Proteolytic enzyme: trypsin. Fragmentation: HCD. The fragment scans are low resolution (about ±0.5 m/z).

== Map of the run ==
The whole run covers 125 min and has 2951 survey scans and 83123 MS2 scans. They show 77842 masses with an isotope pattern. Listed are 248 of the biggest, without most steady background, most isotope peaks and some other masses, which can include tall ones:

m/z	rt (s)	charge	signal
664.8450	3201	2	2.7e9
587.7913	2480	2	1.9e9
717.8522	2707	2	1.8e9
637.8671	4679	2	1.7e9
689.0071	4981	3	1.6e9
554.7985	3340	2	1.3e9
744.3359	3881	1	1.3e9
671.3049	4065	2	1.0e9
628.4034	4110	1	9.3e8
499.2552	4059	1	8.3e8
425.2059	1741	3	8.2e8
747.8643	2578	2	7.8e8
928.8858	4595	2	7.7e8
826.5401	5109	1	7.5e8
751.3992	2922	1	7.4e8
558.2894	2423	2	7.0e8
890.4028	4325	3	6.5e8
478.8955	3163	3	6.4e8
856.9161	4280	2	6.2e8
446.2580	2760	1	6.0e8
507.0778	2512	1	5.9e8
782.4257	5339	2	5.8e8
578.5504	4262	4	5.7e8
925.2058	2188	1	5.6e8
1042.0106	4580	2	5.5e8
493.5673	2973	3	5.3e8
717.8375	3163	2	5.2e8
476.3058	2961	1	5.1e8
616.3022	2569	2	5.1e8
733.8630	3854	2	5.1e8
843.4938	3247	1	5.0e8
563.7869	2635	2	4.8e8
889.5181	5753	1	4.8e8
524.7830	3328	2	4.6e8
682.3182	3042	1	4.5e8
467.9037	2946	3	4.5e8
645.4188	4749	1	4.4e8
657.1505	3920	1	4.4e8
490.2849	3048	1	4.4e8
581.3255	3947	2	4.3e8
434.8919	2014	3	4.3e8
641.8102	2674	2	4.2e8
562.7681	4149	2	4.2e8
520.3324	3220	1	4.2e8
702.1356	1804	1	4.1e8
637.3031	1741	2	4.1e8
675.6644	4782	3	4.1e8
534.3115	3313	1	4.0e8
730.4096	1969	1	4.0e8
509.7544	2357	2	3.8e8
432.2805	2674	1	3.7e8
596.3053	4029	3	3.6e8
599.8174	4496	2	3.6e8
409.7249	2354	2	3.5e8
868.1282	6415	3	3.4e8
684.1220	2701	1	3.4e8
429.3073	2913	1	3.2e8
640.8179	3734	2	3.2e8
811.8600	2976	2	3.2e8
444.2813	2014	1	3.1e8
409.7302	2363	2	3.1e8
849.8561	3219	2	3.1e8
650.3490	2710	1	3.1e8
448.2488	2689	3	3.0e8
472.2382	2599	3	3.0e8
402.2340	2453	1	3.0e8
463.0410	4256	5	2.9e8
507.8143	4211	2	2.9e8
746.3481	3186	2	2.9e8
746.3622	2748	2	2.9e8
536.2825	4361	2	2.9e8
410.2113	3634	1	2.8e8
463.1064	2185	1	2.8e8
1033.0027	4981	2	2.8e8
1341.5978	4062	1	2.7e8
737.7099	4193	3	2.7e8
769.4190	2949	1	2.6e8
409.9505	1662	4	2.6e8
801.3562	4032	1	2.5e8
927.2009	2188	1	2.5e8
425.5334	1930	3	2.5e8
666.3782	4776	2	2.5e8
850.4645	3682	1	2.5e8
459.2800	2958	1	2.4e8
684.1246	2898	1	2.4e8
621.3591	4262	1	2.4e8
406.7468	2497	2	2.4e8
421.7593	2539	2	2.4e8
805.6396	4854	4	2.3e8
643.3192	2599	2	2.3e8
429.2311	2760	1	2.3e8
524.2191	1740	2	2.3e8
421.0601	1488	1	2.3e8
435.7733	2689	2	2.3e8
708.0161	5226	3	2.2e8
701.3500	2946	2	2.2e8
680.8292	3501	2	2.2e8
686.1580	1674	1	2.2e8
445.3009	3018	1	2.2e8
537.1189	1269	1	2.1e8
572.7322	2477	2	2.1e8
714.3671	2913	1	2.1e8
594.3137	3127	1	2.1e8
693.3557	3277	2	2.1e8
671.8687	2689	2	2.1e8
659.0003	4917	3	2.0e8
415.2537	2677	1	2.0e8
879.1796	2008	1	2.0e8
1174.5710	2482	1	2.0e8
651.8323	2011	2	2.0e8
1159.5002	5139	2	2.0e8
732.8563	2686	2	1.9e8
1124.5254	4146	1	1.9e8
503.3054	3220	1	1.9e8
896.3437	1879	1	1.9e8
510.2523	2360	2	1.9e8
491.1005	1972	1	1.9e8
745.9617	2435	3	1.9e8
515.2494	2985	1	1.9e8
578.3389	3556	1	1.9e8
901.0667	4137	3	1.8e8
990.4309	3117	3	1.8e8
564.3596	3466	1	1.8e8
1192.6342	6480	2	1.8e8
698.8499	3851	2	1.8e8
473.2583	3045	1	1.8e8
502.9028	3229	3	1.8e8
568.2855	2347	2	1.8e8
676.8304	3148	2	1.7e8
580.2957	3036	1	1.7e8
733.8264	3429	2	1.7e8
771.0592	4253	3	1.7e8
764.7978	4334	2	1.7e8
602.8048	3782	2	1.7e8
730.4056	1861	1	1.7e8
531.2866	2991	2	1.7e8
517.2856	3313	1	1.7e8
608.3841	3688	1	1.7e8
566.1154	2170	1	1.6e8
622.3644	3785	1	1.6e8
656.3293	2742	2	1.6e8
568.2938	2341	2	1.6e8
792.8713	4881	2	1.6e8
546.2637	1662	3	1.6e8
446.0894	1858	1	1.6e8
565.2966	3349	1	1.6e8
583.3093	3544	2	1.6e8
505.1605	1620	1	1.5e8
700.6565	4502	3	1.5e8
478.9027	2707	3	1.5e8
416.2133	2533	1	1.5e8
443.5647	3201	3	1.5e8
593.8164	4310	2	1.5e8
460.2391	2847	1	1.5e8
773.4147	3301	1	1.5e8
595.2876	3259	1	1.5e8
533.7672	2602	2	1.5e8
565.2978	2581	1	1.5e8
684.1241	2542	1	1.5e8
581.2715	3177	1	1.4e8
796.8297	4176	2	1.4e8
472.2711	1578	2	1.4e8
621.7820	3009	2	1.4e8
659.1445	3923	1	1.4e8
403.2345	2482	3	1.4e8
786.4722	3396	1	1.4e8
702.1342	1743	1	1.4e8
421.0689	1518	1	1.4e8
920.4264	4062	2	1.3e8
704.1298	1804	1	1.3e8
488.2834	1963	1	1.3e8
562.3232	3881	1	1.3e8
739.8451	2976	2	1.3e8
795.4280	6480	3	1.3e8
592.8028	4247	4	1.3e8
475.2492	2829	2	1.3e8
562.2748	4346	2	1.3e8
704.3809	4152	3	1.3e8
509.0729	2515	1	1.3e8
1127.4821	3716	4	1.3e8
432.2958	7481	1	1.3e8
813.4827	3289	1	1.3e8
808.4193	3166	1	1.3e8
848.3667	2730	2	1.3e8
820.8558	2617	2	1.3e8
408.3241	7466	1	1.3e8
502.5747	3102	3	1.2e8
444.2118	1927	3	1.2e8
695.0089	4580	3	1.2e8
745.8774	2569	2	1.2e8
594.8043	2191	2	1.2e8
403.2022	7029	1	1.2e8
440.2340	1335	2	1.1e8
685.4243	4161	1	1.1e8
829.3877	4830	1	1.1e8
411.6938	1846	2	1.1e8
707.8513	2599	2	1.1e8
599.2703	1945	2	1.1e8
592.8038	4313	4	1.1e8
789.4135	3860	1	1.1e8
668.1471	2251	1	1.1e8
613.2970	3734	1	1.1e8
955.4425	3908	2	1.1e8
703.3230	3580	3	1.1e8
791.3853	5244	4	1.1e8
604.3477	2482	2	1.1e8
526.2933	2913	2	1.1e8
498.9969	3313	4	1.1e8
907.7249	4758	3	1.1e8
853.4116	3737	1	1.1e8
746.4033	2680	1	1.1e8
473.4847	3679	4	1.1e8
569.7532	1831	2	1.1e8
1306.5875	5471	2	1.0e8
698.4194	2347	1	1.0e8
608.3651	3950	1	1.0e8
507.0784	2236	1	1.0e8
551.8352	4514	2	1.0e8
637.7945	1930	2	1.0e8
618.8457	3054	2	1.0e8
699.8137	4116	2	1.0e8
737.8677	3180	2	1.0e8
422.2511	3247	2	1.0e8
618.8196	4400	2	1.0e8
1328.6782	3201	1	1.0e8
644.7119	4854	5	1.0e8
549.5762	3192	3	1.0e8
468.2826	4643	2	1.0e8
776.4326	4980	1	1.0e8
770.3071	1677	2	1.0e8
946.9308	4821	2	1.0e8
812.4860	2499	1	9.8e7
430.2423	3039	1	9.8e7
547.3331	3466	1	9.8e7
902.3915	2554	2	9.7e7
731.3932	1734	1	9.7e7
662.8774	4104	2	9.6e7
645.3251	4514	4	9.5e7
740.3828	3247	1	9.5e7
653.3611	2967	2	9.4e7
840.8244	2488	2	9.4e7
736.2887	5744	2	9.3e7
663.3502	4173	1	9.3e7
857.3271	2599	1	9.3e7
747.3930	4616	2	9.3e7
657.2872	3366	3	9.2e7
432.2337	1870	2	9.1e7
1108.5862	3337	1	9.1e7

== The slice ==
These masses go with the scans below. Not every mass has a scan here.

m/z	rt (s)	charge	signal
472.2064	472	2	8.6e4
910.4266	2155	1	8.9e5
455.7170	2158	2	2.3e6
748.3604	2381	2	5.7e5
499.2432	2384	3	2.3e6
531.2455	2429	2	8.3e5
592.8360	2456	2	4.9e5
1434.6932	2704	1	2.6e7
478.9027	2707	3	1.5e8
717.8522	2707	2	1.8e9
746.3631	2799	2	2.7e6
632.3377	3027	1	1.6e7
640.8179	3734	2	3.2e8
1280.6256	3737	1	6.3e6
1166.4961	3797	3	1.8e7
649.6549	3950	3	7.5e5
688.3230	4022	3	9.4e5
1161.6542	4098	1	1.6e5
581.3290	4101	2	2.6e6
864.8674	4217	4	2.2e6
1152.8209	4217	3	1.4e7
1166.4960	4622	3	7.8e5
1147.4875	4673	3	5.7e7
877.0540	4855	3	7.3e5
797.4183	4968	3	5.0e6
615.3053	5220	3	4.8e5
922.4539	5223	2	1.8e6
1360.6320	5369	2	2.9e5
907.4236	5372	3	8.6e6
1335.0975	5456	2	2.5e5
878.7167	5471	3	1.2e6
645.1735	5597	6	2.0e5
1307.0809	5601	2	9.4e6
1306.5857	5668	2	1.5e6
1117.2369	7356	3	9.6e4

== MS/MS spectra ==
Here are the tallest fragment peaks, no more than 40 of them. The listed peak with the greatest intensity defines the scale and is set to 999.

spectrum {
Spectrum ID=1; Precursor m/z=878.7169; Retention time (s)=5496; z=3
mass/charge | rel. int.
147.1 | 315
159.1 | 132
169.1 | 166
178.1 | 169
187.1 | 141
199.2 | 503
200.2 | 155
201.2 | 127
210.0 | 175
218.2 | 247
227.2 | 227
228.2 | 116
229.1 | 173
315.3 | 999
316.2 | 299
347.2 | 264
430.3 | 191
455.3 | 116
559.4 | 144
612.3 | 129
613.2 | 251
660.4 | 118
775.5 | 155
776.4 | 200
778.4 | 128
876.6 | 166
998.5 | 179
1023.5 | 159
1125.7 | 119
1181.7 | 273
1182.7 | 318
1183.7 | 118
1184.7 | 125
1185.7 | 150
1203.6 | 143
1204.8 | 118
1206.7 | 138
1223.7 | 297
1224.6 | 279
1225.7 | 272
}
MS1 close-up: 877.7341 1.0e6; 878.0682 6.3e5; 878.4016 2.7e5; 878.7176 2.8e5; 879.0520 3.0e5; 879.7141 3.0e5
Likeliest peptide: LLNNWDVC[Carbamidomethyl]ADMVGTFTDTEDPAK + a sodium ion in place of a proton (+21.982 Da) (site open)
ID confidence: probable
Alternative assignments: n/a
Marked peaks: 147.1 [y1], 159.1 [imm W], 199.2 [a2], 218.2 [y2], 227.2 [b2], 315.3 [y3], 430.3 [y4], 455.3 [b4], 559.4 [y5], 660.4 [y6], 775.5 [y7], 876.6 [y8], 998.5 [b8-NH3], 1023.5 [y9], 1181.7 [y11], 1223.7 [b10], 1224.6 [b10 iso1]

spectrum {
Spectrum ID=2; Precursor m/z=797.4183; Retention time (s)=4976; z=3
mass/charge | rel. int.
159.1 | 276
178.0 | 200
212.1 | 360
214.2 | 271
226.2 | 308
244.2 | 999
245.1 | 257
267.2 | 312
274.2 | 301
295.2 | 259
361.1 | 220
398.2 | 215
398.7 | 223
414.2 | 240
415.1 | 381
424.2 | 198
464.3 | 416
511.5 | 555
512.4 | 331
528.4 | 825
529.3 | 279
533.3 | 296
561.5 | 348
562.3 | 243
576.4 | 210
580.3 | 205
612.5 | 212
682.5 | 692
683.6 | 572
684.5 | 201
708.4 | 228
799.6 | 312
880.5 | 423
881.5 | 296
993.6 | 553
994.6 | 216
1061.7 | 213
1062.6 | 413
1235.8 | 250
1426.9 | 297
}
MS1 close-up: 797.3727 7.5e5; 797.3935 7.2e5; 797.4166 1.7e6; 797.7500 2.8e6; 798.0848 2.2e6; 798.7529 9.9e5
Likeliest peptide: none found

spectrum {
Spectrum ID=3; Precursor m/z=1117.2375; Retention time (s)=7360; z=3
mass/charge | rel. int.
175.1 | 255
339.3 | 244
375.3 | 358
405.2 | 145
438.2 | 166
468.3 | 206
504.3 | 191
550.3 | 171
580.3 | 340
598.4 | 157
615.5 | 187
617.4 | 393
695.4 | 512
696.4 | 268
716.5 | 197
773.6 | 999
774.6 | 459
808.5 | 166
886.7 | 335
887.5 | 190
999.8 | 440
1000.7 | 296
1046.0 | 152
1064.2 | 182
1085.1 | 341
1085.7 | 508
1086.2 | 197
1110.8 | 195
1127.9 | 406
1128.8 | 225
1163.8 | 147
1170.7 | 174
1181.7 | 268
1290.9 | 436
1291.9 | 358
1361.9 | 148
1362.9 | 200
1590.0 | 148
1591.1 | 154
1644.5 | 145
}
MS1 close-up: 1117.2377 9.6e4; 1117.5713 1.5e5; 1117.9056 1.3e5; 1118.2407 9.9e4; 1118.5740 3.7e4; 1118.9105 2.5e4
Likeliest peptide: STSPLQEFYGAPPDQAADLAYQLLGVLESLR
ID confidence: probable
Alternative assignments: n/a
Marked peaks: 175.1 [y1], 375.3 [y3], 468.3 [b5-H2O], 504.3 [y4], 617.4 [y5], 716.5 [y6], 773.6 [y7], 774.6 [y7 iso1], 886.7 [y8], 887.5 [y8 iso1], 999.8 [y9], 1000.7 [y9 iso1], 1085.1 [y20++], 1110.8 [y10-NH3 or b10], 1127.9 [y10], 1128.8 [y10 iso1], 1163.8 [b11-H2O], 1181.7 [b11], 1290.9 [y11], 1291.9 [y11 iso1], 1361.9 [y12], 1590.0 [y14], 1591.1 [y14 iso1]

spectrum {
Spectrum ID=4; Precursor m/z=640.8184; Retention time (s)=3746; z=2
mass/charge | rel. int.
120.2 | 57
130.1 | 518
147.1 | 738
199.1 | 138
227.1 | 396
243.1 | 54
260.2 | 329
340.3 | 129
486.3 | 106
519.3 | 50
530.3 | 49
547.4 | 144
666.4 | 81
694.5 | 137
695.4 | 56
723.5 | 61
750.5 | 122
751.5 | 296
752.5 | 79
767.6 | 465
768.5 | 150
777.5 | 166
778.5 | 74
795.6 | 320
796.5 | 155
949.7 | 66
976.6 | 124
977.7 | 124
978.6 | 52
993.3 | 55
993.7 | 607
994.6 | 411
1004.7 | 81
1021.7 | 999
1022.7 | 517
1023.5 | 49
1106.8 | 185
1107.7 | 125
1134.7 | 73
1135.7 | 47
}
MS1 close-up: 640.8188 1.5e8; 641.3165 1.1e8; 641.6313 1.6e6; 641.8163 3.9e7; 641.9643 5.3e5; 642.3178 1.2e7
Likeliest peptide: RFGGEFTPELQ
ID confidence: confident
Alternative assignments: n/a
Marked peaks: 120.2 [imm F], 147.1 [y1], 243.1 [y2-NH3], 260.2 [y2], 486.3 [y4], 519.3 [a5], 530.3 [b5-NH3], 547.4 [b5], 666.4 [a6], 694.5 [b6], 695.4 [b6 iso1], 777.5 [b7-H2O], 795.6 [b7], 796.5 [b7 iso1], 1004.7 [b9-NH3], 1021.7 [b9], 1022.7 [b9 iso1], 1106.8 [y10-H2O or a10], 1134.7 [b10], 1135.7 [b10 iso1]

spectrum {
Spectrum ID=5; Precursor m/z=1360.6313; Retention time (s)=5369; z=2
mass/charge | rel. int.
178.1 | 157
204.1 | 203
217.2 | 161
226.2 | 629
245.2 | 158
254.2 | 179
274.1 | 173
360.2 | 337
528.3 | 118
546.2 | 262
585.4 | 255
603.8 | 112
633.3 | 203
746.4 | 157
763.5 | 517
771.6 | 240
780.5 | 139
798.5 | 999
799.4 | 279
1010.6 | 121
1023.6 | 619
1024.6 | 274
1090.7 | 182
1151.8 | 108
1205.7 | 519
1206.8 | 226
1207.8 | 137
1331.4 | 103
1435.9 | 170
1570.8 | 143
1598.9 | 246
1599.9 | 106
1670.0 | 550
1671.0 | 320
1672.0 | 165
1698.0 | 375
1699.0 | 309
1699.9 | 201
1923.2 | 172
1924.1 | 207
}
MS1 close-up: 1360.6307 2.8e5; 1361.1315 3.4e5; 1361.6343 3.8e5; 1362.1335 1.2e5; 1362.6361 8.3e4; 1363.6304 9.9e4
Likeliest peptide: RPC[Carbamidomethyl]FSDLTLDETYVPKPFDGESF
ID confidence: probable
Alternative assignments: n/a
Marked peaks: 226.2 [a2], 254.2 [b2], 746.4 [b6-NH3], 763.5 [b6], 780.5 [y7-H2O], 798.5 [y7], 799.4 [y7 iso1], 1010.6 [b17++], 1023.6 [y9], 1024.6 [y9 iso1], 1090.7 [b9], 1205.7 [b10], 1206.8 [b10 iso1], 1435.9 [b12], 1570.8 [a13], 1598.9 [b13], 1599.9 [b13 iso1], 1698.0 [b14], 1699.0 [b14 iso1], 1923.2 [b16], 1924.1 [b16 iso1]

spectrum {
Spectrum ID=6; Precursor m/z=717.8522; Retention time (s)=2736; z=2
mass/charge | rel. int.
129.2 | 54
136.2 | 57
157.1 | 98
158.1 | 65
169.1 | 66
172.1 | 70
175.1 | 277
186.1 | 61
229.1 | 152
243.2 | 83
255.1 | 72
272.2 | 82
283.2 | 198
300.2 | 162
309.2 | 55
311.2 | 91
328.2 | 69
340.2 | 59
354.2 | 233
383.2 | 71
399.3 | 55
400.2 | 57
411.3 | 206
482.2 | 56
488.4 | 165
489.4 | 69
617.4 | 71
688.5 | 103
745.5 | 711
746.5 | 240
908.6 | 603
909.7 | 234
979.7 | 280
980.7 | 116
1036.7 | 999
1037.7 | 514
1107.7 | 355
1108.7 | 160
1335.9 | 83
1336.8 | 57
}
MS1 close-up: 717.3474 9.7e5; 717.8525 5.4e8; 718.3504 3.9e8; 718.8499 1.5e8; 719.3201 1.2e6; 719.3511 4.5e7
Likeliest peptide: VGGNAGAYGAEALER
ID confidence: confident
Alternative assignments: n/a
Marked peaks: 129.2 [a2], 136.2 [imm Y], 175.1 [y1], 300.2 [a4], 311.2 [b4-NH3], 328.2 [b4], 399.3 [b5], 488.4 [y4], 489.4 [y4 iso1], 617.4 [y5], 688.5 [y6], 745.5 [y7], 746.5 [y7 iso1], 908.6 [y8], 909.7 [y8 iso1], 979.7 [y9], 980.7 [y9 iso1], 1036.7 [y10], 1037.7 [y10 iso1], 1107.7 [y11], 1108.7 [y11 iso1], 1335.9 [y14], 1336.8 [y14 iso1]

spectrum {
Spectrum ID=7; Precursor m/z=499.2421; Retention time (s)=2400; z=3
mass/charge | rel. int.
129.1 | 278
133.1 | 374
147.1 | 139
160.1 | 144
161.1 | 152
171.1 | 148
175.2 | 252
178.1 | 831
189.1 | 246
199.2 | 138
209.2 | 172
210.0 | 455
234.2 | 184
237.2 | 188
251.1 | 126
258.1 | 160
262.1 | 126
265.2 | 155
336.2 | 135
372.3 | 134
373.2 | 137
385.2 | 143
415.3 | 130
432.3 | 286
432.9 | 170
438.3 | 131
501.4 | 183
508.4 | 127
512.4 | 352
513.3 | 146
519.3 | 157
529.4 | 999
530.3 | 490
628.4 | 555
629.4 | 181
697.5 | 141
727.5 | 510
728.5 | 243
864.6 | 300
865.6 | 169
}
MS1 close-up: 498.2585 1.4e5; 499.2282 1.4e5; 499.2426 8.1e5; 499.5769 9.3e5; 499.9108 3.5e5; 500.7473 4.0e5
Likeliest peptide: C[Carbamidomethyl]TEQIHVVPPC[Carbamidomethyl]R
ID confidence: confident
Alternative assignments: n/a
Marked peaks: 133.1 [a1], 175.2 [y1], 234.2 [a2], 262.1 [b2], 265.2 [y4++], 373.2 [b3-H2O], 385.2 [b6++], 415.3 [y3-NH3], 432.3 [y3], 432.9 [y7++], 519.3 [b4], 529.4 [y4], 628.4 [y5], 629.4 [y5 iso1], 727.5 [y6], 728.5 [y6 iso1], 864.6 [y7], 865.6 [y7 iso1]

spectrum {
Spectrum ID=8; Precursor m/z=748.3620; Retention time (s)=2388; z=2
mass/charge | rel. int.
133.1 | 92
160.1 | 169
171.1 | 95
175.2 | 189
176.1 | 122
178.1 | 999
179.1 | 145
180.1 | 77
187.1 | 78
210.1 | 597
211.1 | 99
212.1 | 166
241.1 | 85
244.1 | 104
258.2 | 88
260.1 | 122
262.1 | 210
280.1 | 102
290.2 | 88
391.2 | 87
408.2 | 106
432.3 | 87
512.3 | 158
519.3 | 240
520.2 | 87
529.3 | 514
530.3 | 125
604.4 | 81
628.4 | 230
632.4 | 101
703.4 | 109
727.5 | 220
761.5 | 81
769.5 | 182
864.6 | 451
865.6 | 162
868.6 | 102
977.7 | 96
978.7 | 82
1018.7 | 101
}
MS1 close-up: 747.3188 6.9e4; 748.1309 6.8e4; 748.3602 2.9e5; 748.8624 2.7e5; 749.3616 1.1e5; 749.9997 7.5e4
The same neutral mass as scan 7, in a different charge state and at about the same time. The peaks in common include that scan's b2, b4, y1, y3, y4, y5, y6 and y7.
Likeliest peptide: C[Carbamidomethyl]TEQIHVVPPC[Carbamidomethyl]R
ID confidence: confident
Alternative assignments: n/a
Marked peaks: 133.1 [a1], 175.2 [y1], 244.1 [b2-H2O], 262.1 [b2], 391.2 [b3], 432.3 [y3], 512.3 [y4-NH3], 519.3 [b4], 520.2 [b4 iso1], 529.3 [y4], 530.3 [y4 iso1], 604.4 [a5], 628.4 [y5], 632.4 [b5], 727.5 [y6], 769.5 [b6], 864.6 [y7], 865.6 [y7 iso1], 868.6 [b7], 977.7 [y8]

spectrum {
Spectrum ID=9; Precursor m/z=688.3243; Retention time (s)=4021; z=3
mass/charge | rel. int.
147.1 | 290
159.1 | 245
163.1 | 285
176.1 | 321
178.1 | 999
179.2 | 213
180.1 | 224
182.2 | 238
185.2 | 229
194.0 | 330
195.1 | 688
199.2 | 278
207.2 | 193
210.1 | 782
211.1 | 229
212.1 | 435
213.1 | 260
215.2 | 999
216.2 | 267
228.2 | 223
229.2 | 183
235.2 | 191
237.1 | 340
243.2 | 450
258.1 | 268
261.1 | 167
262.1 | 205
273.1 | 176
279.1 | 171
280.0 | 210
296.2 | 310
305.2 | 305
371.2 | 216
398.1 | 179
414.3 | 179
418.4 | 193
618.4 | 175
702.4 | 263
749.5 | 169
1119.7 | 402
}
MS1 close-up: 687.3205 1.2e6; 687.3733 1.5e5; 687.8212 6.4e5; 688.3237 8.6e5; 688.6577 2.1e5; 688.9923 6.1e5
Likeliest peptide: LEESFSHNPC[Carbamidomethyl]LMEAISAK
ID confidence: probable
Alternative assignments: n/a
Marked peaks: 147.1 [y1], 215.2 [a2], 243.2 [b2], 305.2 [y3], 418.4 [y4], 618.4 [y6], 749.5 [y7], 1119.7 [y10]

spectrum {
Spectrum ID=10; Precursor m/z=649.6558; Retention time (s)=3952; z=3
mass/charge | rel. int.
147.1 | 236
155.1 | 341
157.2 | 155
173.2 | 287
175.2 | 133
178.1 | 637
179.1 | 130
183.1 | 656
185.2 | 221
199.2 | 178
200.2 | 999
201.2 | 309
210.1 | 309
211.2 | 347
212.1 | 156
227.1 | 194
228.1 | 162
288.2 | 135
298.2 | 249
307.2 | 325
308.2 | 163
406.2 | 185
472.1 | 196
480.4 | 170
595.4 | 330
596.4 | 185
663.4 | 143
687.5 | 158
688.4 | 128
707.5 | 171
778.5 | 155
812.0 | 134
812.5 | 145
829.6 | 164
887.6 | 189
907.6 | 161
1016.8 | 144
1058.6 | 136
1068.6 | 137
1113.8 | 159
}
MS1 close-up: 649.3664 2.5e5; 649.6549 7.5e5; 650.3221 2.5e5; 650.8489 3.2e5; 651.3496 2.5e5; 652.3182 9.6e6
Likeliest peptide: NLPPLTADFAEDKEVC[Carbamidomethyl]K
ID confidence: confident
Alternative assignments: n/a
Marked peaks: 147.1 [y1], 200.2 [a2], 210.1 [b2-H2O], 307.2 [y2], 406.2 [y3], 663.4 [y5], 707.5 [b7], 778.5 [y6], 812.0 [y14++ or b15-H2O++]

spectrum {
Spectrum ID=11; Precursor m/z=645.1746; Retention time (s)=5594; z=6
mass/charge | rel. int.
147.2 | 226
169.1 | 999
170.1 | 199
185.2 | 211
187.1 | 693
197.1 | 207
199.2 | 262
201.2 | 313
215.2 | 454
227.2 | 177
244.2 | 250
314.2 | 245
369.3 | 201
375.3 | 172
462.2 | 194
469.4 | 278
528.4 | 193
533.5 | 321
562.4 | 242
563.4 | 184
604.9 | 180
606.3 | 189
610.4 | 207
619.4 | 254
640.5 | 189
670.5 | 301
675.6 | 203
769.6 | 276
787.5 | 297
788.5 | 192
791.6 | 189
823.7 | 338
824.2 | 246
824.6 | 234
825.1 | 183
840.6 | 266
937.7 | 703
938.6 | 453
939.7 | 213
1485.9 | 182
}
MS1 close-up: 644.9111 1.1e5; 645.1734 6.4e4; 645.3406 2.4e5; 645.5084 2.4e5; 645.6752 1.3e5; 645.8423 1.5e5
Likeliest peptide: VDPVNFKLLSHSLLVTLAC[Carbamidomethyl]HHPSDFTPAVHASLDK
ID confidence: probable
Alternative assignments: n/a
Marked peaks: 147.2 [y1], 187.1 [a2], 215.2 [b2], 244.2 [y2-H2O], 375.3 [y3], 469.4 [y9++], 533.5 [y5], 640.5 [y17+++], 670.5 [y6], 769.6 [y7], 840.6 [y8], 937.7 [y9], 938.6 [y9 iso1]

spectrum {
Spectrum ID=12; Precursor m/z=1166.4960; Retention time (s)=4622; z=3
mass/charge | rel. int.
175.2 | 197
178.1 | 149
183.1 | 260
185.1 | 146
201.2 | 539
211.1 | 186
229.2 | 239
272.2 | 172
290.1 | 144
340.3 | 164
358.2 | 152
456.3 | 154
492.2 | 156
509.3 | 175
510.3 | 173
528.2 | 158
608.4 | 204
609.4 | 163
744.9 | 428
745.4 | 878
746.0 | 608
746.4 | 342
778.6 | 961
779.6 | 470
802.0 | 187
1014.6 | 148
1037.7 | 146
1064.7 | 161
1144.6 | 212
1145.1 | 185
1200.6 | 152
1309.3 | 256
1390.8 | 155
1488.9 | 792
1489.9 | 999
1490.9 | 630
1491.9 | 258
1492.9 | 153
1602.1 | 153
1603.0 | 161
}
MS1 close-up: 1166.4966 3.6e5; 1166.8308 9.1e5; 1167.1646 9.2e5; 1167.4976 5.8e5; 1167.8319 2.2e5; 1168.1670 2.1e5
Likeliest peptide: EVEC[Carbamidomethyl]TTYSEIC[Carbamidomethyl]TMEYLPH[Carbamidomethyl]C[Carbamidomethyl]GSDGIVYGNR
ID confidence: unlikely
Alternative assignments: n/a
Marked peaks: 175.2 [y1], 201.2 [a2], 211.1 [b2-H2O], 229.2 [b2], 272.2 [y2-NH3], 340.3 [b3-H2O], 358.2 [b3], 492.2 [y4-NH3], 509.3 [y4], 608.4 [y5], 744.9 [y13++], 778.6 [y7], 779.6 [y7 iso1], 1037.7 [y10], 1488.9 [y13]

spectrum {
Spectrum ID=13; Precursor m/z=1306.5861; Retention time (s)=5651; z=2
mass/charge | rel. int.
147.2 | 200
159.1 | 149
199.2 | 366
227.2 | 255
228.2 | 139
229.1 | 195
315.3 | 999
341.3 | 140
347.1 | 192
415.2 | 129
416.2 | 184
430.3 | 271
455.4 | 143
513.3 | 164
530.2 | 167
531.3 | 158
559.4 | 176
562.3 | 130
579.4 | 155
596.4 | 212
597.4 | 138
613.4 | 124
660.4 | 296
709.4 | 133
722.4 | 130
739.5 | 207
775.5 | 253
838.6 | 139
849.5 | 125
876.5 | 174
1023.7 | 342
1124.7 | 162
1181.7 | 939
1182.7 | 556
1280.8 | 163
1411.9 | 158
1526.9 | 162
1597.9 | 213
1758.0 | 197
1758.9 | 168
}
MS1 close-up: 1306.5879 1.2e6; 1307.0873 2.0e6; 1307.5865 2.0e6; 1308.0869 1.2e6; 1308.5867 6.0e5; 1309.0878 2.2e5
Against scan 1, this peptide measures about 21.97 Da lighter. Shared peaks include that scan's y3, y4, y5, y6, y7, y8, y9 and y11.
Likeliest peptide: LLNNWDVC[Carbamidomethyl]ADMVGTFTDTEDPAK
ID confidence: confident
Alternative assignments: n/a
Marked peaks: 147.2 [y1], 159.1 [imm W], 199.2 [a2], 227.2 [b2], 315.3 [y3], 341.3 [b3], 430.3 [y4], 455.4 [b4], 559.4 [y5], 613.4 [a5], 660.4 [y6], 739.5 [b6-NH3], 775.5 [y7], 838.6 [b7-NH3], 876.5 [y8], 1023.7 [y9], 1124.7 [y10], 1181.7 [y11], 1182.7 [y11 iso1], 1280.8 [y12], 1411.9 [y13], 1526.9 [y14], 1597.9 [y15], 1758.0 [y16], 1758.9 [y16 iso1]

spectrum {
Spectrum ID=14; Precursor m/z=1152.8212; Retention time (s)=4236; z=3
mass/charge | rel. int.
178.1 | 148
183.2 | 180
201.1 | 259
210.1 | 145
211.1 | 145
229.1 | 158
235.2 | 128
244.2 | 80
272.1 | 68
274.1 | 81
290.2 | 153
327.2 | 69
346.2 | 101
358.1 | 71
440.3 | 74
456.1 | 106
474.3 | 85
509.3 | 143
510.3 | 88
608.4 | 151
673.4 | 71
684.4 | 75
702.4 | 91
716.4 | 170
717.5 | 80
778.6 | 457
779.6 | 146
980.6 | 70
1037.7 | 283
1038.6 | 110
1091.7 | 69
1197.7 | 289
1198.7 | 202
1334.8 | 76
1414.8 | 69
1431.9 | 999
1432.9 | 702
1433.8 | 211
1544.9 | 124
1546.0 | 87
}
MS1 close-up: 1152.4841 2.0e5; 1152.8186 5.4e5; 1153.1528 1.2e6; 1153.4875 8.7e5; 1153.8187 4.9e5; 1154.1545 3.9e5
Likeliest peptide: EVEC[Carbamidomethyl]TTYSEIC[Carbamidomethyl]TM[Oxidation]EYIPHC[Carbamidomethyl]GSDGIVYGNR
ID confidence: probable
Alternative assignments: n/a
Marked peaks: 229.1 [b2], 272.1 [y2-NH3], 346.2 [y3], 358.1 [b3], 509.3 [y4], 608.4 [y5], 702.4 [b6-H2O], 716.4 [y13++], 778.6 [y7], 779.6 [y7 iso1], 980.6 [y9], 1037.7 [y10], 1038.6 [y10 iso1], 1197.7 [y11], 1198.7 [y11 iso1], 1334.8 [y12], 1414.8 [y13-NH3], 1431.9 [y13], 1432.9 [y13 iso1], 1544.9 [y14], 1546.0 [y14 iso1]

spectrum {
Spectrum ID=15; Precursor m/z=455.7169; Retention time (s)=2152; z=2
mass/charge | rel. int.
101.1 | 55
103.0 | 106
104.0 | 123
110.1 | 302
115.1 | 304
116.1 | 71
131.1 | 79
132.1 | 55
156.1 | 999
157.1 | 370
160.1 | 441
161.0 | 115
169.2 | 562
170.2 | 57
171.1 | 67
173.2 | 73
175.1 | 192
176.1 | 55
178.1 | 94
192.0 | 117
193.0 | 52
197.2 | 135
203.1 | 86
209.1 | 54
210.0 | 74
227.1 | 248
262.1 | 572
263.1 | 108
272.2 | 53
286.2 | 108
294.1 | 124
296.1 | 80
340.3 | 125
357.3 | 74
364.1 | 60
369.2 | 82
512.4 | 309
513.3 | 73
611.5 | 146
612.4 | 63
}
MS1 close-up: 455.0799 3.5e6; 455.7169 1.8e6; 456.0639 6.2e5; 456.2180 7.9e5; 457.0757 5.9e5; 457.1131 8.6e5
Likeliest peptide: SDPVGDLAH
ID confidence: confident
Alternative assignments: n/a
Marked peaks: 110.1 [imm H], 156.1 [y1], 175.1 [a2], 203.1 [b2], 209.1 [y2-H2O], 227.1 [y2], 272.2 [a3], 340.3 [y3], 512.4 [y5], 513.3 [y5 iso1], 611.5 [y6], 612.4 [y6 iso1]

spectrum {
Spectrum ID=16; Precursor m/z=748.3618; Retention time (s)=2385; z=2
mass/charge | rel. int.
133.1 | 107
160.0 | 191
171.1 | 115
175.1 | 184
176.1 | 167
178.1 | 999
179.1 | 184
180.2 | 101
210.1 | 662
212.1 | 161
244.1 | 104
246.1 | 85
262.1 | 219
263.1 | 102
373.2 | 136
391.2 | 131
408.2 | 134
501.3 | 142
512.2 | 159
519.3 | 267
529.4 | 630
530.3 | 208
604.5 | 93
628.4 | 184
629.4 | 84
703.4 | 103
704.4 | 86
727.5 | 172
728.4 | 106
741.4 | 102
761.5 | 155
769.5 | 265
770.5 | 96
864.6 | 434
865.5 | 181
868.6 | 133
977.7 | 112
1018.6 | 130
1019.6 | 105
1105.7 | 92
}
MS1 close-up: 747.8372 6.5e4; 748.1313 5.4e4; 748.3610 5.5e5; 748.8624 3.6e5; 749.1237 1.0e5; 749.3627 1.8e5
Same precursor as scan 8 and at about the same time. Shared peaks include scan 8's b6, b7, y1, y4, y5, y6, y7 and y8.
Likeliest peptide: C[Carbamidomethyl]TEQIHVVPPC[Carbamidomethyl]R
ID confidence: confident
Alternative assignments: n/a
Marked peaks: 133.1 [a1], 175.1 [y1], 262.1 [b2], 373.2 [b3-H2O], 391.2 [b3], 501.3 [b4-H2O], 512.2 [y4-NH3], 519.3 [b4], 529.4 [y4], 530.3 [y4 iso1], 628.4 [y5], 629.4 [y5 iso1], 727.5 [y6], 728.4 [y6 iso1], 741.4 [a6], 769.5 [b6], 770.5 [b6 iso1], 864.6 [y7], 865.5 [y7 iso1], 868.6 [b7], 977.7 [y8], 1105.7 [y9]

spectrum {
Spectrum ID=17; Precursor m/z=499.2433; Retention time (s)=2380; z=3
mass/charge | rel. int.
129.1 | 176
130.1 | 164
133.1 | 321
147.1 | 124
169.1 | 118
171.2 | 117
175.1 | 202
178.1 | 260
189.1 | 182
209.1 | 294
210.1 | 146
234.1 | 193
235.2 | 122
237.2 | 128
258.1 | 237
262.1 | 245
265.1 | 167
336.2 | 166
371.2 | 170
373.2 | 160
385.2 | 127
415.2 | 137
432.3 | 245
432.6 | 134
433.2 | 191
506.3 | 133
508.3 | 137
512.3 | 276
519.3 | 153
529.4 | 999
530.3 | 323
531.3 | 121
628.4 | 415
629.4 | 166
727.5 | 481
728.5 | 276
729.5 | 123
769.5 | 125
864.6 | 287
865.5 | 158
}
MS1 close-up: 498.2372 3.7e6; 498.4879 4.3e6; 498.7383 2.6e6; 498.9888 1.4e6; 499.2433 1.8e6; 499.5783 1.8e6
Same neutral mass as scan 16, in a different charge state and at about the same time. The peaks in common include that scan's b2, b4, b6, y1, y4, y5, y6 and y7.
Likeliest peptide: C[Carbamidomethyl]TEQIHVVPPC[Carbamidomethyl]R
ID confidence: confident
Alternative assignments: n/a
Marked peaks: 133.1 [a1], 175.1 [y1], 234.1 [a2], 262.1 [b2], 373.2 [b3-H2O], 385.2 [b6++], 415.2 [y3-NH3], 432.3 [y3], 512.3 [y4-NH3], 519.3 [b4], 529.4 [y4], 530.3 [y4 iso1], 628.4 [y5], 629.4 [y5 iso1], 727.5 [y6], 728.5 [y6 iso1], 769.5 [b6], 864.6 [y7], 865.5 [y7 iso1]

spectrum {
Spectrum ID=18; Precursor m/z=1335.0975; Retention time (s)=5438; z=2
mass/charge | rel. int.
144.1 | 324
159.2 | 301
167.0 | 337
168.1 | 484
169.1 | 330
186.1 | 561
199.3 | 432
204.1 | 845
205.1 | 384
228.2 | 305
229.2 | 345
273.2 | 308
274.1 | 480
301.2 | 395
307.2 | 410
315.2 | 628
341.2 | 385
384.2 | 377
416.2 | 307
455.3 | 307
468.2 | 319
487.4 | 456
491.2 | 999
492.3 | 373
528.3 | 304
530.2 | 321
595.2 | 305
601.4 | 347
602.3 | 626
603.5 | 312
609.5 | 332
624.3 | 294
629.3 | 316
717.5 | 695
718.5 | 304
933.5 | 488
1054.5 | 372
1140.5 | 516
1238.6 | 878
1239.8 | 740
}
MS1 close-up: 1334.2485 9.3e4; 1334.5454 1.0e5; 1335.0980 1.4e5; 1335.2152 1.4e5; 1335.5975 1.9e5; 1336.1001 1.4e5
Likeliest peptide: LLNNWDVC[Carbamidomethyl]ADMVGTFTDTED[Carbamidomethyl]PAK
ID confidence: unlikely
Alternative assignments: LLNNWDVC[Carbamidomethyl]ADMVGTFTDTE[Carbamidomethyl]DPAK (unlikely)
Localization is not certain.
Marked peaks (first sequence): 159.2 [imm W], 199.3 [a2], 315.2 [y3], 341.2 [b3], 455.3 [b4], 487.4 [y4], 624.3 [b5-NH3], 717.5 [y6], 718.5 [y6 iso1], 933.5 [y8], 1238.6 [y11], 1239.8 [y11 iso1]

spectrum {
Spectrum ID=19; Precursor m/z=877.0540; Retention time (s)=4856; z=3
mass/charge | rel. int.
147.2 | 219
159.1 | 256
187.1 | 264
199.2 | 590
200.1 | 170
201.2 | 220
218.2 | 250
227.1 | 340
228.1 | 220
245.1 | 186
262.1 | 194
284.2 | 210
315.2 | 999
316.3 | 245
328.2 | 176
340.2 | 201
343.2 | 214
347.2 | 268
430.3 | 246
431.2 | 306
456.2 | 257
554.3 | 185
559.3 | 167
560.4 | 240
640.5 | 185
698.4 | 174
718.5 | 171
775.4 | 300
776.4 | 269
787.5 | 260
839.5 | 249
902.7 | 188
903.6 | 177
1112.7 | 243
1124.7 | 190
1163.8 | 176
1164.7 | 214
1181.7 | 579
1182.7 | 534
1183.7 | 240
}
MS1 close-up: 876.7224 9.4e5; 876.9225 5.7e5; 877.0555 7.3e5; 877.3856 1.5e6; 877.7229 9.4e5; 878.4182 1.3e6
Against scan 13, this peptide measures about 16.98 Da heavier. Recurring here: that scan's b2, y1, y3, y4, y5, y7, y10 and y11.
Likeliest peptide: LLNN[Deamidated]WDVC[Carbamidomethyl]ADM[Oxidation]VGTFTDTEDPAK
ID confidence: possible
Alternative assignments: LLN[Deamidated]NWDVC[Carbamidomethyl]ADM[Oxidation]VGTFTDTEDPAK (possible)
Localization is not certain.
Marked peaks (first sequence): 147.2 [y1], 159.1 [imm W], 199.2 [a2], 201.2 [y2-NH3], 218.2 [y2], 227.1 [b2], 315.2 [y3], 430.3 [y4], 456.2 [b4], 559.3 [y5], 775.4 [y7], 839.5 [b7-NH3], 1124.7 [y10], 1181.7 [y11], 1182.7 [y11 iso1]

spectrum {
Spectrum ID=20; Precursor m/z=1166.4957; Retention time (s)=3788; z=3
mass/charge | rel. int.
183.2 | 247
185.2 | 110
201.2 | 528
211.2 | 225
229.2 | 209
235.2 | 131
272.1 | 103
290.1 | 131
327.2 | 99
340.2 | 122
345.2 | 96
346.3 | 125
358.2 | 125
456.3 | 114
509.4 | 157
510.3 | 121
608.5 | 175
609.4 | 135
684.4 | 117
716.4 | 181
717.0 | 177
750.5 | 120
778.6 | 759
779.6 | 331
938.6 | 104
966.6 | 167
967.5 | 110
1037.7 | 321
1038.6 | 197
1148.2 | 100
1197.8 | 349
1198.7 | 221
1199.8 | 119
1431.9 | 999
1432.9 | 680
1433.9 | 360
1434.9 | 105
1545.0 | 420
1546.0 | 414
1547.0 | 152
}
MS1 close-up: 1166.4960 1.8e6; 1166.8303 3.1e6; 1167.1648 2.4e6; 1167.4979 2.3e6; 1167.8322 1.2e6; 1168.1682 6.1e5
Likeliest peptide: EVEC[Carbamidomethyl]TTYSEIC[Carbamidomethyl]TME[Carbamidomethyl]YLPHC[Carbamidomethyl]GSDGIVYGNR
ID confidence: unlikely
Alternative assignments: EVEC[Carbamidomethyl]TTYSEIC[Carbamidomethyl]TM[Carbamidomethyl]EYLPHC[Carbamidomethyl]GSDGIVYGNR (unlikely); EVEC[Carbamidomethyl]TTYSEIC[Carbamidomethyl]TM[Carbamidomethyl]EYIPHC[Carbamidomethyl]GSDGIVYGNR (unlikely); EVEC[Carbamidomethyl]TTYSE[Carbamidomethyl]IC[Carbamidomethyl]TMEYLPHC[Carbamidomethyl]GSDGIVYGNR (unlikely)
Marked peaks (first sequence): 201.2 [a2], 211.2 [b2-H2O], 229.2 [b2], 340.2 [b3-H2O], 346.3 [y3], 358.2 [b3], 509.4 [y4], 608.5 [y5], 716.4 [y13++], 778.6 [y7], 779.6 [y7 iso1], 938.6 [y16-H2O++], 1037.7 [y10], 1038.6 [y10 iso1], 1197.8 [y11], 1198.7 [y11 iso1], 1431.9 [y13], 1432.9 [y13 iso1], 1545.0 [y14], 1546.0 [y14 iso1]

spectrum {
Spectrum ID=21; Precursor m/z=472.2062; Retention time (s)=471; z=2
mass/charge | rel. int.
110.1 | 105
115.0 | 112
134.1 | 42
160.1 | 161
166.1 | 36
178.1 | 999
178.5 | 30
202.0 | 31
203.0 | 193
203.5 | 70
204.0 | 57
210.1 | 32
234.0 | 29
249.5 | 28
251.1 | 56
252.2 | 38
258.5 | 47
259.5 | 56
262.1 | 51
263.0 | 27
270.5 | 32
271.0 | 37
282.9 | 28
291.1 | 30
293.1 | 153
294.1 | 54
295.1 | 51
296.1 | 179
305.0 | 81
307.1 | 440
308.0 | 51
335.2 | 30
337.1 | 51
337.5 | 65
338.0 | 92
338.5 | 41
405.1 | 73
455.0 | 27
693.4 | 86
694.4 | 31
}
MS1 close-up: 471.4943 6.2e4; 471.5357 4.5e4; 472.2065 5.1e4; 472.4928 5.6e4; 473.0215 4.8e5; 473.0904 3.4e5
Likeliest peptide: unknown

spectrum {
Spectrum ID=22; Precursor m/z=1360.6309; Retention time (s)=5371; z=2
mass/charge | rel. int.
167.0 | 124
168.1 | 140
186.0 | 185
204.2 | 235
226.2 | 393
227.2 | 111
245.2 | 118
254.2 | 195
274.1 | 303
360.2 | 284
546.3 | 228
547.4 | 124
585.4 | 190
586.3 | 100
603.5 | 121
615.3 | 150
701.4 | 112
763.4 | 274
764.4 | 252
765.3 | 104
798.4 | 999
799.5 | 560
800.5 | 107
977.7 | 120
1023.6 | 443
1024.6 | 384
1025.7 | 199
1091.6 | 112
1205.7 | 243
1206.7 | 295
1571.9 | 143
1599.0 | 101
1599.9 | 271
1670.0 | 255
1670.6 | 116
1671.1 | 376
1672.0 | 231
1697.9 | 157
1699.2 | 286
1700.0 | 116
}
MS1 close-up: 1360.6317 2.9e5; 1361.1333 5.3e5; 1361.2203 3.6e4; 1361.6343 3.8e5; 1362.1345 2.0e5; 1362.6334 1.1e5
The same precursor as scan 5 and at about the same time. Recurring here: scan 5's b2, b6, b10, b13, b14, y7 and y9.
Likeliest peptide: RPC[Carbamidomethyl]FSDLTLDETYVPKPFDGESF
ID confidence: probable
Alternative assignments: n/a
Marked peaks: 226.2 [a2], 254.2 [b2], 701.4 [y6], 763.4 [b6], 798.4 [y7], 799.5 [y7 iso1], 977.7 [b8], 1023.6 [y9], 1205.7 [b10], 1599.0 [b13], 1697.9 [b14]

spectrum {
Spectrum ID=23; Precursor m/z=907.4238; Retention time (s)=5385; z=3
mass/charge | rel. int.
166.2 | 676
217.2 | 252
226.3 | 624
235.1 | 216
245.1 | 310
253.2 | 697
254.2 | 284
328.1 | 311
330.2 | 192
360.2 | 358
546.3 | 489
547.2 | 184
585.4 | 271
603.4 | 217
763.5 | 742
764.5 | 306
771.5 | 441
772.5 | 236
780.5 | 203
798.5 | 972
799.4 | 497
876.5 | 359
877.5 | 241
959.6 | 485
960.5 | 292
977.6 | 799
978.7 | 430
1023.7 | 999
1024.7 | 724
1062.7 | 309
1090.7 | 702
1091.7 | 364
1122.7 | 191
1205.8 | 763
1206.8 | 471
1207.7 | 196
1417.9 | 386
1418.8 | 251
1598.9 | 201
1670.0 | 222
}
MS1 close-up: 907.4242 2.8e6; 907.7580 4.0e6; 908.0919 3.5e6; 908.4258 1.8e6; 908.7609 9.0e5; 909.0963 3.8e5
The same neutral mass as scan 5, in a different charge state and at about the same time. Recurring here: scan 5's b6, b9, b10, b13, y7 and y9.
Likeliest peptide: RPC[Carbamidomethyl]FSDLTLDETYVPKPFDGESF
ID confidence: confident
Alternative assignments: n/a
Marked peaks: 166.2 [y1], 226.3 [a2], 253.2 [y2], 546.3 [b9++], 603.4 [b10++], 763.5 [b6], 764.5 [b6 iso1], 780.5 [y7-H2O], 798.5 [y7], 799.4 [y7 iso1], 876.5 [b7], 877.5 [b7 iso1], 959.6 [b8-H2O], 977.6 [b8], 978.7 [b8 iso1], 1023.7 [y9], 1024.7 [y9 iso1], 1062.7 [a9], 1090.7 [b9], 1091.7 [b9 iso1], 1122.7 [y10], 1205.8 [b10], 1206.8 [b10 iso1], 1598.9 [b13]

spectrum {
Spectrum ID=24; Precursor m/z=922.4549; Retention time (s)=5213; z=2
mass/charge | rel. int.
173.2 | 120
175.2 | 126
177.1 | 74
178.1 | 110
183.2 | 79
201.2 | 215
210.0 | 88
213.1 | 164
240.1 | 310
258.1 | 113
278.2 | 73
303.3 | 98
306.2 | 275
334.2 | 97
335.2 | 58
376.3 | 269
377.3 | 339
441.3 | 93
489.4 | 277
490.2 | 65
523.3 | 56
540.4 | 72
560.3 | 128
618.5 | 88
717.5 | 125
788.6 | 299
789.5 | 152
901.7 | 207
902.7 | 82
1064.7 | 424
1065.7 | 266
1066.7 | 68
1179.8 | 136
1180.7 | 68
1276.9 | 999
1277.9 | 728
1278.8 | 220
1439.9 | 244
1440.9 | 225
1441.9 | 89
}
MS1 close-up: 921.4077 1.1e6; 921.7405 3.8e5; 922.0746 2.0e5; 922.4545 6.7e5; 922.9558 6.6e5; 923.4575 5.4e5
Likeliest peptide: VTGFYPDYIAVEWQR
ID confidence: confident
Alternative assignments: n/a
Marked peaks: 173.2 [a2], 175.2 [y1], 183.2 [b2-H2O], 201.2 [b2], 240.1 [b3-H2O], 303.3 [y2], 377.3 [a4], 489.4 [y3], 490.2 [y3 iso1], 540.4 [a5], 618.5 [y4], 717.5 [y5], 788.6 [y6], 789.5 [y6 iso1], 901.7 [y7], 902.7 [y7 iso1], 1064.7 [y8], 1065.7 [y8 iso1], 1179.8 [y9], 1180.7 [y9 iso1], 1276.9 [y10], 1277.9 [y10 iso1], 1439.9 [y11], 1440.9 [y11 iso1]

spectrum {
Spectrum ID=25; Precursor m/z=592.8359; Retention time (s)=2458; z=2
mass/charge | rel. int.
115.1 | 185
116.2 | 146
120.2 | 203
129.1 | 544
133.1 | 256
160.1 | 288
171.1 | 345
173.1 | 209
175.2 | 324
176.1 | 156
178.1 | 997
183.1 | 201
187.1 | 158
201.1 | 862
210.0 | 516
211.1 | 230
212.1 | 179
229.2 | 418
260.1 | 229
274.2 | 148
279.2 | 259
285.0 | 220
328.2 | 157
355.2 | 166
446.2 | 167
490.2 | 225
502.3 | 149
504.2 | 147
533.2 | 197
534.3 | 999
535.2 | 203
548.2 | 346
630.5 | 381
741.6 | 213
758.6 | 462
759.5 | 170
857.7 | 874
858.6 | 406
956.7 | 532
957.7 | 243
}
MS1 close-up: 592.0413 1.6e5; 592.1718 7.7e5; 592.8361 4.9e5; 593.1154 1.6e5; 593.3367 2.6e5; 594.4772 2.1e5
Likeliest peptide: EVVVQQEVVR
ID confidence: confident
Alternative assignments: n/a
Marked peaks: 175.2 [y1], 201.1 [a2], 229.2 [b2], 274.2 [y2], 328.2 [b3], 502.3 [y4], 630.5 [y5], 741.6 [y6-NH3], 758.6 [y6], 759.5 [y6 iso1], 857.7 [y7], 858.6 [y7 iso1], 956.7 [y8], 957.7 [y8 iso1]

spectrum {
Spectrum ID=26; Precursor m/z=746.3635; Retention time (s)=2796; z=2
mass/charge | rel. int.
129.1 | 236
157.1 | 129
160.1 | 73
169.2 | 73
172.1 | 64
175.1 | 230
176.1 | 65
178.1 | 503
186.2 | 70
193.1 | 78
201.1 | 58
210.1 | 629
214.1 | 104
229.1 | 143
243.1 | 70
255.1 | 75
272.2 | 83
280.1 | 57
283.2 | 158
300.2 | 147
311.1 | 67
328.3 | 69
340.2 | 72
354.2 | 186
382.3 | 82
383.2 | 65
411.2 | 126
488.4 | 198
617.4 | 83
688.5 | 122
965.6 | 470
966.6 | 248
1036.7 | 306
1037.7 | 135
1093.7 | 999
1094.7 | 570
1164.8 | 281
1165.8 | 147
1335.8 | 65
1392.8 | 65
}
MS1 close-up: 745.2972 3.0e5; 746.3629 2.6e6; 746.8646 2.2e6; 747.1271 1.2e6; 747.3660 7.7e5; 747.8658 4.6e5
Likeliest peptide: unknown

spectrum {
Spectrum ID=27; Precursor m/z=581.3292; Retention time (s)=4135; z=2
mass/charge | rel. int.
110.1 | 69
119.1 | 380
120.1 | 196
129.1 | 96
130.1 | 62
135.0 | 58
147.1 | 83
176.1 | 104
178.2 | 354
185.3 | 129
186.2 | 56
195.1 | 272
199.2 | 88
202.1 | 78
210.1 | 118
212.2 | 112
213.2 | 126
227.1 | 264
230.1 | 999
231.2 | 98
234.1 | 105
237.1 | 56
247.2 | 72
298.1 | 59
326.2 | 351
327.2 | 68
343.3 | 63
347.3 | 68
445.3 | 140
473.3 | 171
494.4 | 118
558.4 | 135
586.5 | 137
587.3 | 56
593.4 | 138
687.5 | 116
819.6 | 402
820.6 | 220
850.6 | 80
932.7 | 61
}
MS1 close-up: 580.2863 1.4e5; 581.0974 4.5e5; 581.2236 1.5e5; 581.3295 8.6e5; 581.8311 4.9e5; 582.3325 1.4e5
Likeliest peptide: TQIPEVFLSK
ID confidence: confident
Alternative assignments: n/a
Marked peaks: 120.1 [imm F], 129.1 [y1-H2O], 147.1 [y1], 202.1 [a2], 212.2 [b2-H2O], 213.2 [b2-NH3], 230.1 [b2], 234.1 [y2], 326.2 [b3-NH3], 343.3 [b3], 347.3 [y3], 494.4 [y4], 593.4 [y5], 819.6 [y7], 820.6 [y7 iso1], 932.7 [y8]

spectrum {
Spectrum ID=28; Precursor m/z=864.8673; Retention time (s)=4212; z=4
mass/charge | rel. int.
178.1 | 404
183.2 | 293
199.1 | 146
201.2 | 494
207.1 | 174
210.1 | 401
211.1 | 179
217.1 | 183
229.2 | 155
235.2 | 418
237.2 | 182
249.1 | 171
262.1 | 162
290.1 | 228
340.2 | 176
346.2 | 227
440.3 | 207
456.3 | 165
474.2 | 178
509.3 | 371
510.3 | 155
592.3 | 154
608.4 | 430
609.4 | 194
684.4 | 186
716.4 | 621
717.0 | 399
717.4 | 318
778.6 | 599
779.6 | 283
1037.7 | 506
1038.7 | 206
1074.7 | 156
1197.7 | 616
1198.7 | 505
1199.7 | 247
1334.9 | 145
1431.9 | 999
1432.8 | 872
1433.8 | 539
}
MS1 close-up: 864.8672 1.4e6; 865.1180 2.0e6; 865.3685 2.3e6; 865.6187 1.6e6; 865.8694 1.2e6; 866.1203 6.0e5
Likeliest peptide: EVEC[Carbamidomethyl]TTYSEIC[Carbamidomethyl]TM[Oxidation]EYLPHC[Carbamidomethyl]GSDGIVYGNR
ID confidence: possible
Alternative assignments: EVEC[Carbamidomethyl]TTYSEIC[Carbamidomethyl]TM[Oxidation]EYIPHC[Carbamidomethyl]GSDGIVYGNR (possible)
The I/L forms fit the peaks equally well.
Marked peaks (first sequence): 201.2 [a2], 229.2 [b2], 340.2 [b3-H2O], 346.2 [y3], 509.3 [y4], 510.3 [y4 iso1], 608.4 [y5], 609.4 [y5 iso1], 716.4 [y13++], 778.6 [y7], 779.6 [y7 iso1], 1037.7 [y10], 1038.7 [y10 iso1], 1197.7 [y11], 1198.7 [y11 iso1], 1334.9 [y12], 1431.9 [y13], 1432.8 [y13 iso1]

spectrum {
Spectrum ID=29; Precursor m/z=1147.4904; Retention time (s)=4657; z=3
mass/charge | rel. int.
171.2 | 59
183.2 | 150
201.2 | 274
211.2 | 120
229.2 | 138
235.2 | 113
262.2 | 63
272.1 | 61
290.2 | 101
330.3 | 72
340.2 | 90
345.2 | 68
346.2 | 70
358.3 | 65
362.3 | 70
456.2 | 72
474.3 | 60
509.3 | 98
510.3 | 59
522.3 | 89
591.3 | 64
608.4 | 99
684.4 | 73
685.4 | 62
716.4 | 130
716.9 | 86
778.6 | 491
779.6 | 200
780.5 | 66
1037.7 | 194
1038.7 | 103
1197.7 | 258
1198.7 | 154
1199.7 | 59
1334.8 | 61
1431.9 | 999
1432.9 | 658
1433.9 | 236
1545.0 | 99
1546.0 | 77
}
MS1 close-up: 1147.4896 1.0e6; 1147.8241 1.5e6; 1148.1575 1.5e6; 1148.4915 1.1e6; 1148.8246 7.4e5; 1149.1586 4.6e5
Against scan 14, this peptide measures about 15.99 Da lighter. Recurring here: that scan's y5, y7, y10, y11, y12, y13, y13++ and y14.
Likeliest peptide: EVEC[Carbamidomethyl]TTYSEIC[Carbamidomethyl]TMEYIPHC[Carbamidomethyl]GSDGIVYGNR
ID confidence: probable
Alternative assignments: n/a
Marked peaks: 201.2 [a2], 211.2 [b2-H2O], 229.2 [b2], 330.3 [a3], 340.2 [b3-H2O], 346.2 [y3], 358.3 [b3], 509.3 [y4], 608.4 [y5], 716.4 [y13++], 778.6 [y7], 779.6 [y7 iso1], 1037.7 [y10], 1038.7 [y10 iso1], 1197.7 [y11], 1198.7 [y11 iso1], 1334.8 [y12], 1431.9 [y13], 1432.9 [y13 iso1], 1545.0 [y14], 1546.0 [y14 iso1]

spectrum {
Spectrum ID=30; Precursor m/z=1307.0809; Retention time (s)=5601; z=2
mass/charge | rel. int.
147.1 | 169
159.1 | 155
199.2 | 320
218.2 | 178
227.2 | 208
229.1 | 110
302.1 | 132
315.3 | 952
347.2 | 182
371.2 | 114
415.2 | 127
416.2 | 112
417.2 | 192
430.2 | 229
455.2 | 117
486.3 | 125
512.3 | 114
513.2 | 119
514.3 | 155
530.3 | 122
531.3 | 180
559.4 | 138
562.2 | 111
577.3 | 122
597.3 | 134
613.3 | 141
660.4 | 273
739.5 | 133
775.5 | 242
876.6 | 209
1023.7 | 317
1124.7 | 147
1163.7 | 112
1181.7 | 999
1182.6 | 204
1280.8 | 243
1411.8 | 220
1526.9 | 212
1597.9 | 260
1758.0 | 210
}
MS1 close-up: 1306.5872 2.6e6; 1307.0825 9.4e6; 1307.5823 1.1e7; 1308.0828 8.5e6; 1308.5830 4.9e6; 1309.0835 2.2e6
Likeliest peptide: LLNNWDVC[Carbamidomethyl]ADMVGTFTDTEDPAK picked at isotope +1
ID confidence: possible
Alternative assignments: LLN[Deamidated]NWDVC[Carbamidomethyl]ADMVGTFTDTEDPAK (unlikely); LLNN[Deamidated]WDVC[Carbamidomethyl]ADMVGTFTDTEDPAK (unlikely)
Marked peaks (first sequence): 147.1 [y1], 159.1 [imm W], 199.2 [a2], 218.2 [y2], 227.2 [b2], 315.3 [y3], 430.2 [y4], 455.2 [b4], 559.4 [y5], 613.3 [a5], 660.4 [y6], 739.5 [b6-NH3], 775.5 [y7], 876.6 [y8], 1023.7 [y9], 1124.7 [y10], 1163.7 [y11-H2O], 1181.7 [y11], 1182.6 [y11 iso1], 1280.8 [y12], 1411.8 [y13], 1526.9 [y14], 1597.9 [y15], 1758.0 [y16]

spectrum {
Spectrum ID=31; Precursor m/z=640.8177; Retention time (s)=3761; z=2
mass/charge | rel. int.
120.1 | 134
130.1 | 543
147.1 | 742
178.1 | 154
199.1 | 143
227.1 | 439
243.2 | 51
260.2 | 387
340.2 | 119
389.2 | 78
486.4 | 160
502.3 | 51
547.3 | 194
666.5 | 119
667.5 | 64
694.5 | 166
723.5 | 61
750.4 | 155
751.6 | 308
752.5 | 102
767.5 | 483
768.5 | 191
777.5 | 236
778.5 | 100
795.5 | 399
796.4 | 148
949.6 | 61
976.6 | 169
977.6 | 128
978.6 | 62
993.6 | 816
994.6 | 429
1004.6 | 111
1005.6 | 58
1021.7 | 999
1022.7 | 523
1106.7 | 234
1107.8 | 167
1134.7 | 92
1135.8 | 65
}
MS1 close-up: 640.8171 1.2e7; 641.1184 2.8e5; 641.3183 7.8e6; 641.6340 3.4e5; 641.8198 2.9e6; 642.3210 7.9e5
Same precursor as scan 4 and at about the same time. The peaks in common include scan 4's b5, b6, b7, b9, b10, y1, y2 and y4.
Likeliest peptide: RFGGEFTPELQ
ID confidence: confident
Alternative assignments: n/a
Marked peaks: 120.1 [imm F], 147.1 [y1], 243.2 [y2-NH3], 260.2 [y2], 389.2 [y3], 486.4 [y4], 547.3 [b5], 666.5 [a6], 694.5 [b6], 777.5 [b7-H2O], 795.5 [b7], 796.4 [b7 iso1], 1004.6 [b9-NH3], 1005.6 [b9-NH3 iso1], 1021.7 [b9], 1022.7 [b9 iso1], 1106.7 [a10 or y10-H2O], 1134.7 [b10], 1135.8 [b10 iso1]

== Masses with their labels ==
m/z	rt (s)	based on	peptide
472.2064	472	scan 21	not assigned
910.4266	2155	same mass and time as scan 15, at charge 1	SDPVGDLAH
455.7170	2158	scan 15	SDPVGDLAH
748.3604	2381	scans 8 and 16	C[Carbamidomethyl]TEQIHVVPPC[Carbamidomethyl]R
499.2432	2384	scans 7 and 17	C[Carbamidomethyl]TEQIHVVPPC[Carbamidomethyl]R
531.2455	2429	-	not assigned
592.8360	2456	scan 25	EVVVQQEVVR
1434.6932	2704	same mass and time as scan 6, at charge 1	VGGNAGAYGAEALER
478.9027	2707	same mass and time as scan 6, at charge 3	VGGNAGAYGAEALER
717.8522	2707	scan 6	VGGNAGAYGAEALER
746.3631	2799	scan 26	not assigned
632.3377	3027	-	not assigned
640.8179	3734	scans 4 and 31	RFGGEFTPELQ
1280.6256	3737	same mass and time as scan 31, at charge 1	RFGGEFTPELQ
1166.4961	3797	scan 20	EVEC[Carbamidomethyl]TTYSEIC[Carbamidomethyl]TME[Carbamidomethyl]YLPHC[Carbamidomethyl]GSDGIVYGNR (only a guess)
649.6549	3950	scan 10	NLPPLTADFAEDKEVC[Carbamidomethyl]K
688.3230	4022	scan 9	LEESFSHNPC[Carbamidomethyl]LMEAISAK
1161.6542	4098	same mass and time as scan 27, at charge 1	TQIPEVFLSK
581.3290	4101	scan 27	TQIPEVFLSK
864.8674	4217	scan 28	EVEC[Carbamidomethyl]TTYSEIC[Carbamidomethyl]TM[Oxidation]EYLPHC[Carbamidomethyl]GSDGIVYGNR (I or L uncertain)
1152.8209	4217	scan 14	EVEC[Carbamidomethyl]TTYSEIC[Carbamidomethyl]TM[Oxidation]EYIPHC[Carbamidomethyl]GSDGIVYGNR
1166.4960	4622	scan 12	EVEC[Carbamidomethyl]TTYSEIC[Carbamidomethyl]TMEYLPH[Carbamidomethyl]C[Carbamidomethyl]GSDGIVYGNR (only a guess)
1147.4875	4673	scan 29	EVEC[Carbamidomethyl]TTYSEIC[Carbamidomethyl]TMEYIPHC[Carbamidomethyl]GSDGIVYGNR
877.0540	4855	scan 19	LLNN[Deamidated]WDVC[Carbamidomethyl]ADM[Oxidation]VGTFTDTEDPAK (site uncertain)
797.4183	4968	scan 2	not assigned
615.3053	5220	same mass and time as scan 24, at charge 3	VTGFYPDYIAVEWQR
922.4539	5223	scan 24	VTGFYPDYIAVEWQR
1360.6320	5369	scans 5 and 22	RPC[Carbamidomethyl]FSDLTLDETYVPKPFDGESF
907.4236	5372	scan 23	RPC[Carbamidomethyl]FSDLTLDETYVPKPFDGESF
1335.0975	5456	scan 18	LLNNWDVC[Carbamidomethyl]ADMVGTFTDTED[Carbamidomethyl]PAK (only a guess)
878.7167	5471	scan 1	LLNNWDVC[Carbamidomethyl]ADMVGTFTDTEDPAK + a sodium ion in place of a proton (+21.982 Da) (site open)
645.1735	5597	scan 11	VDPVNFKLLSHSLLVTLAC[Carbamidomethyl]HHPSDFTPAVHASLDK
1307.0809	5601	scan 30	LLNNWDVC[Carbamidomethyl]ADMVGTFTDTEDPAK picked at isotope +1 (only a guess)
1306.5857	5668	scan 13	LLNNWDVC[Carbamidomethyl]ADMVGTFTDTEDPAK
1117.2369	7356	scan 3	STSPLQEFYGAPPDQAADLAYQLLGVLESLR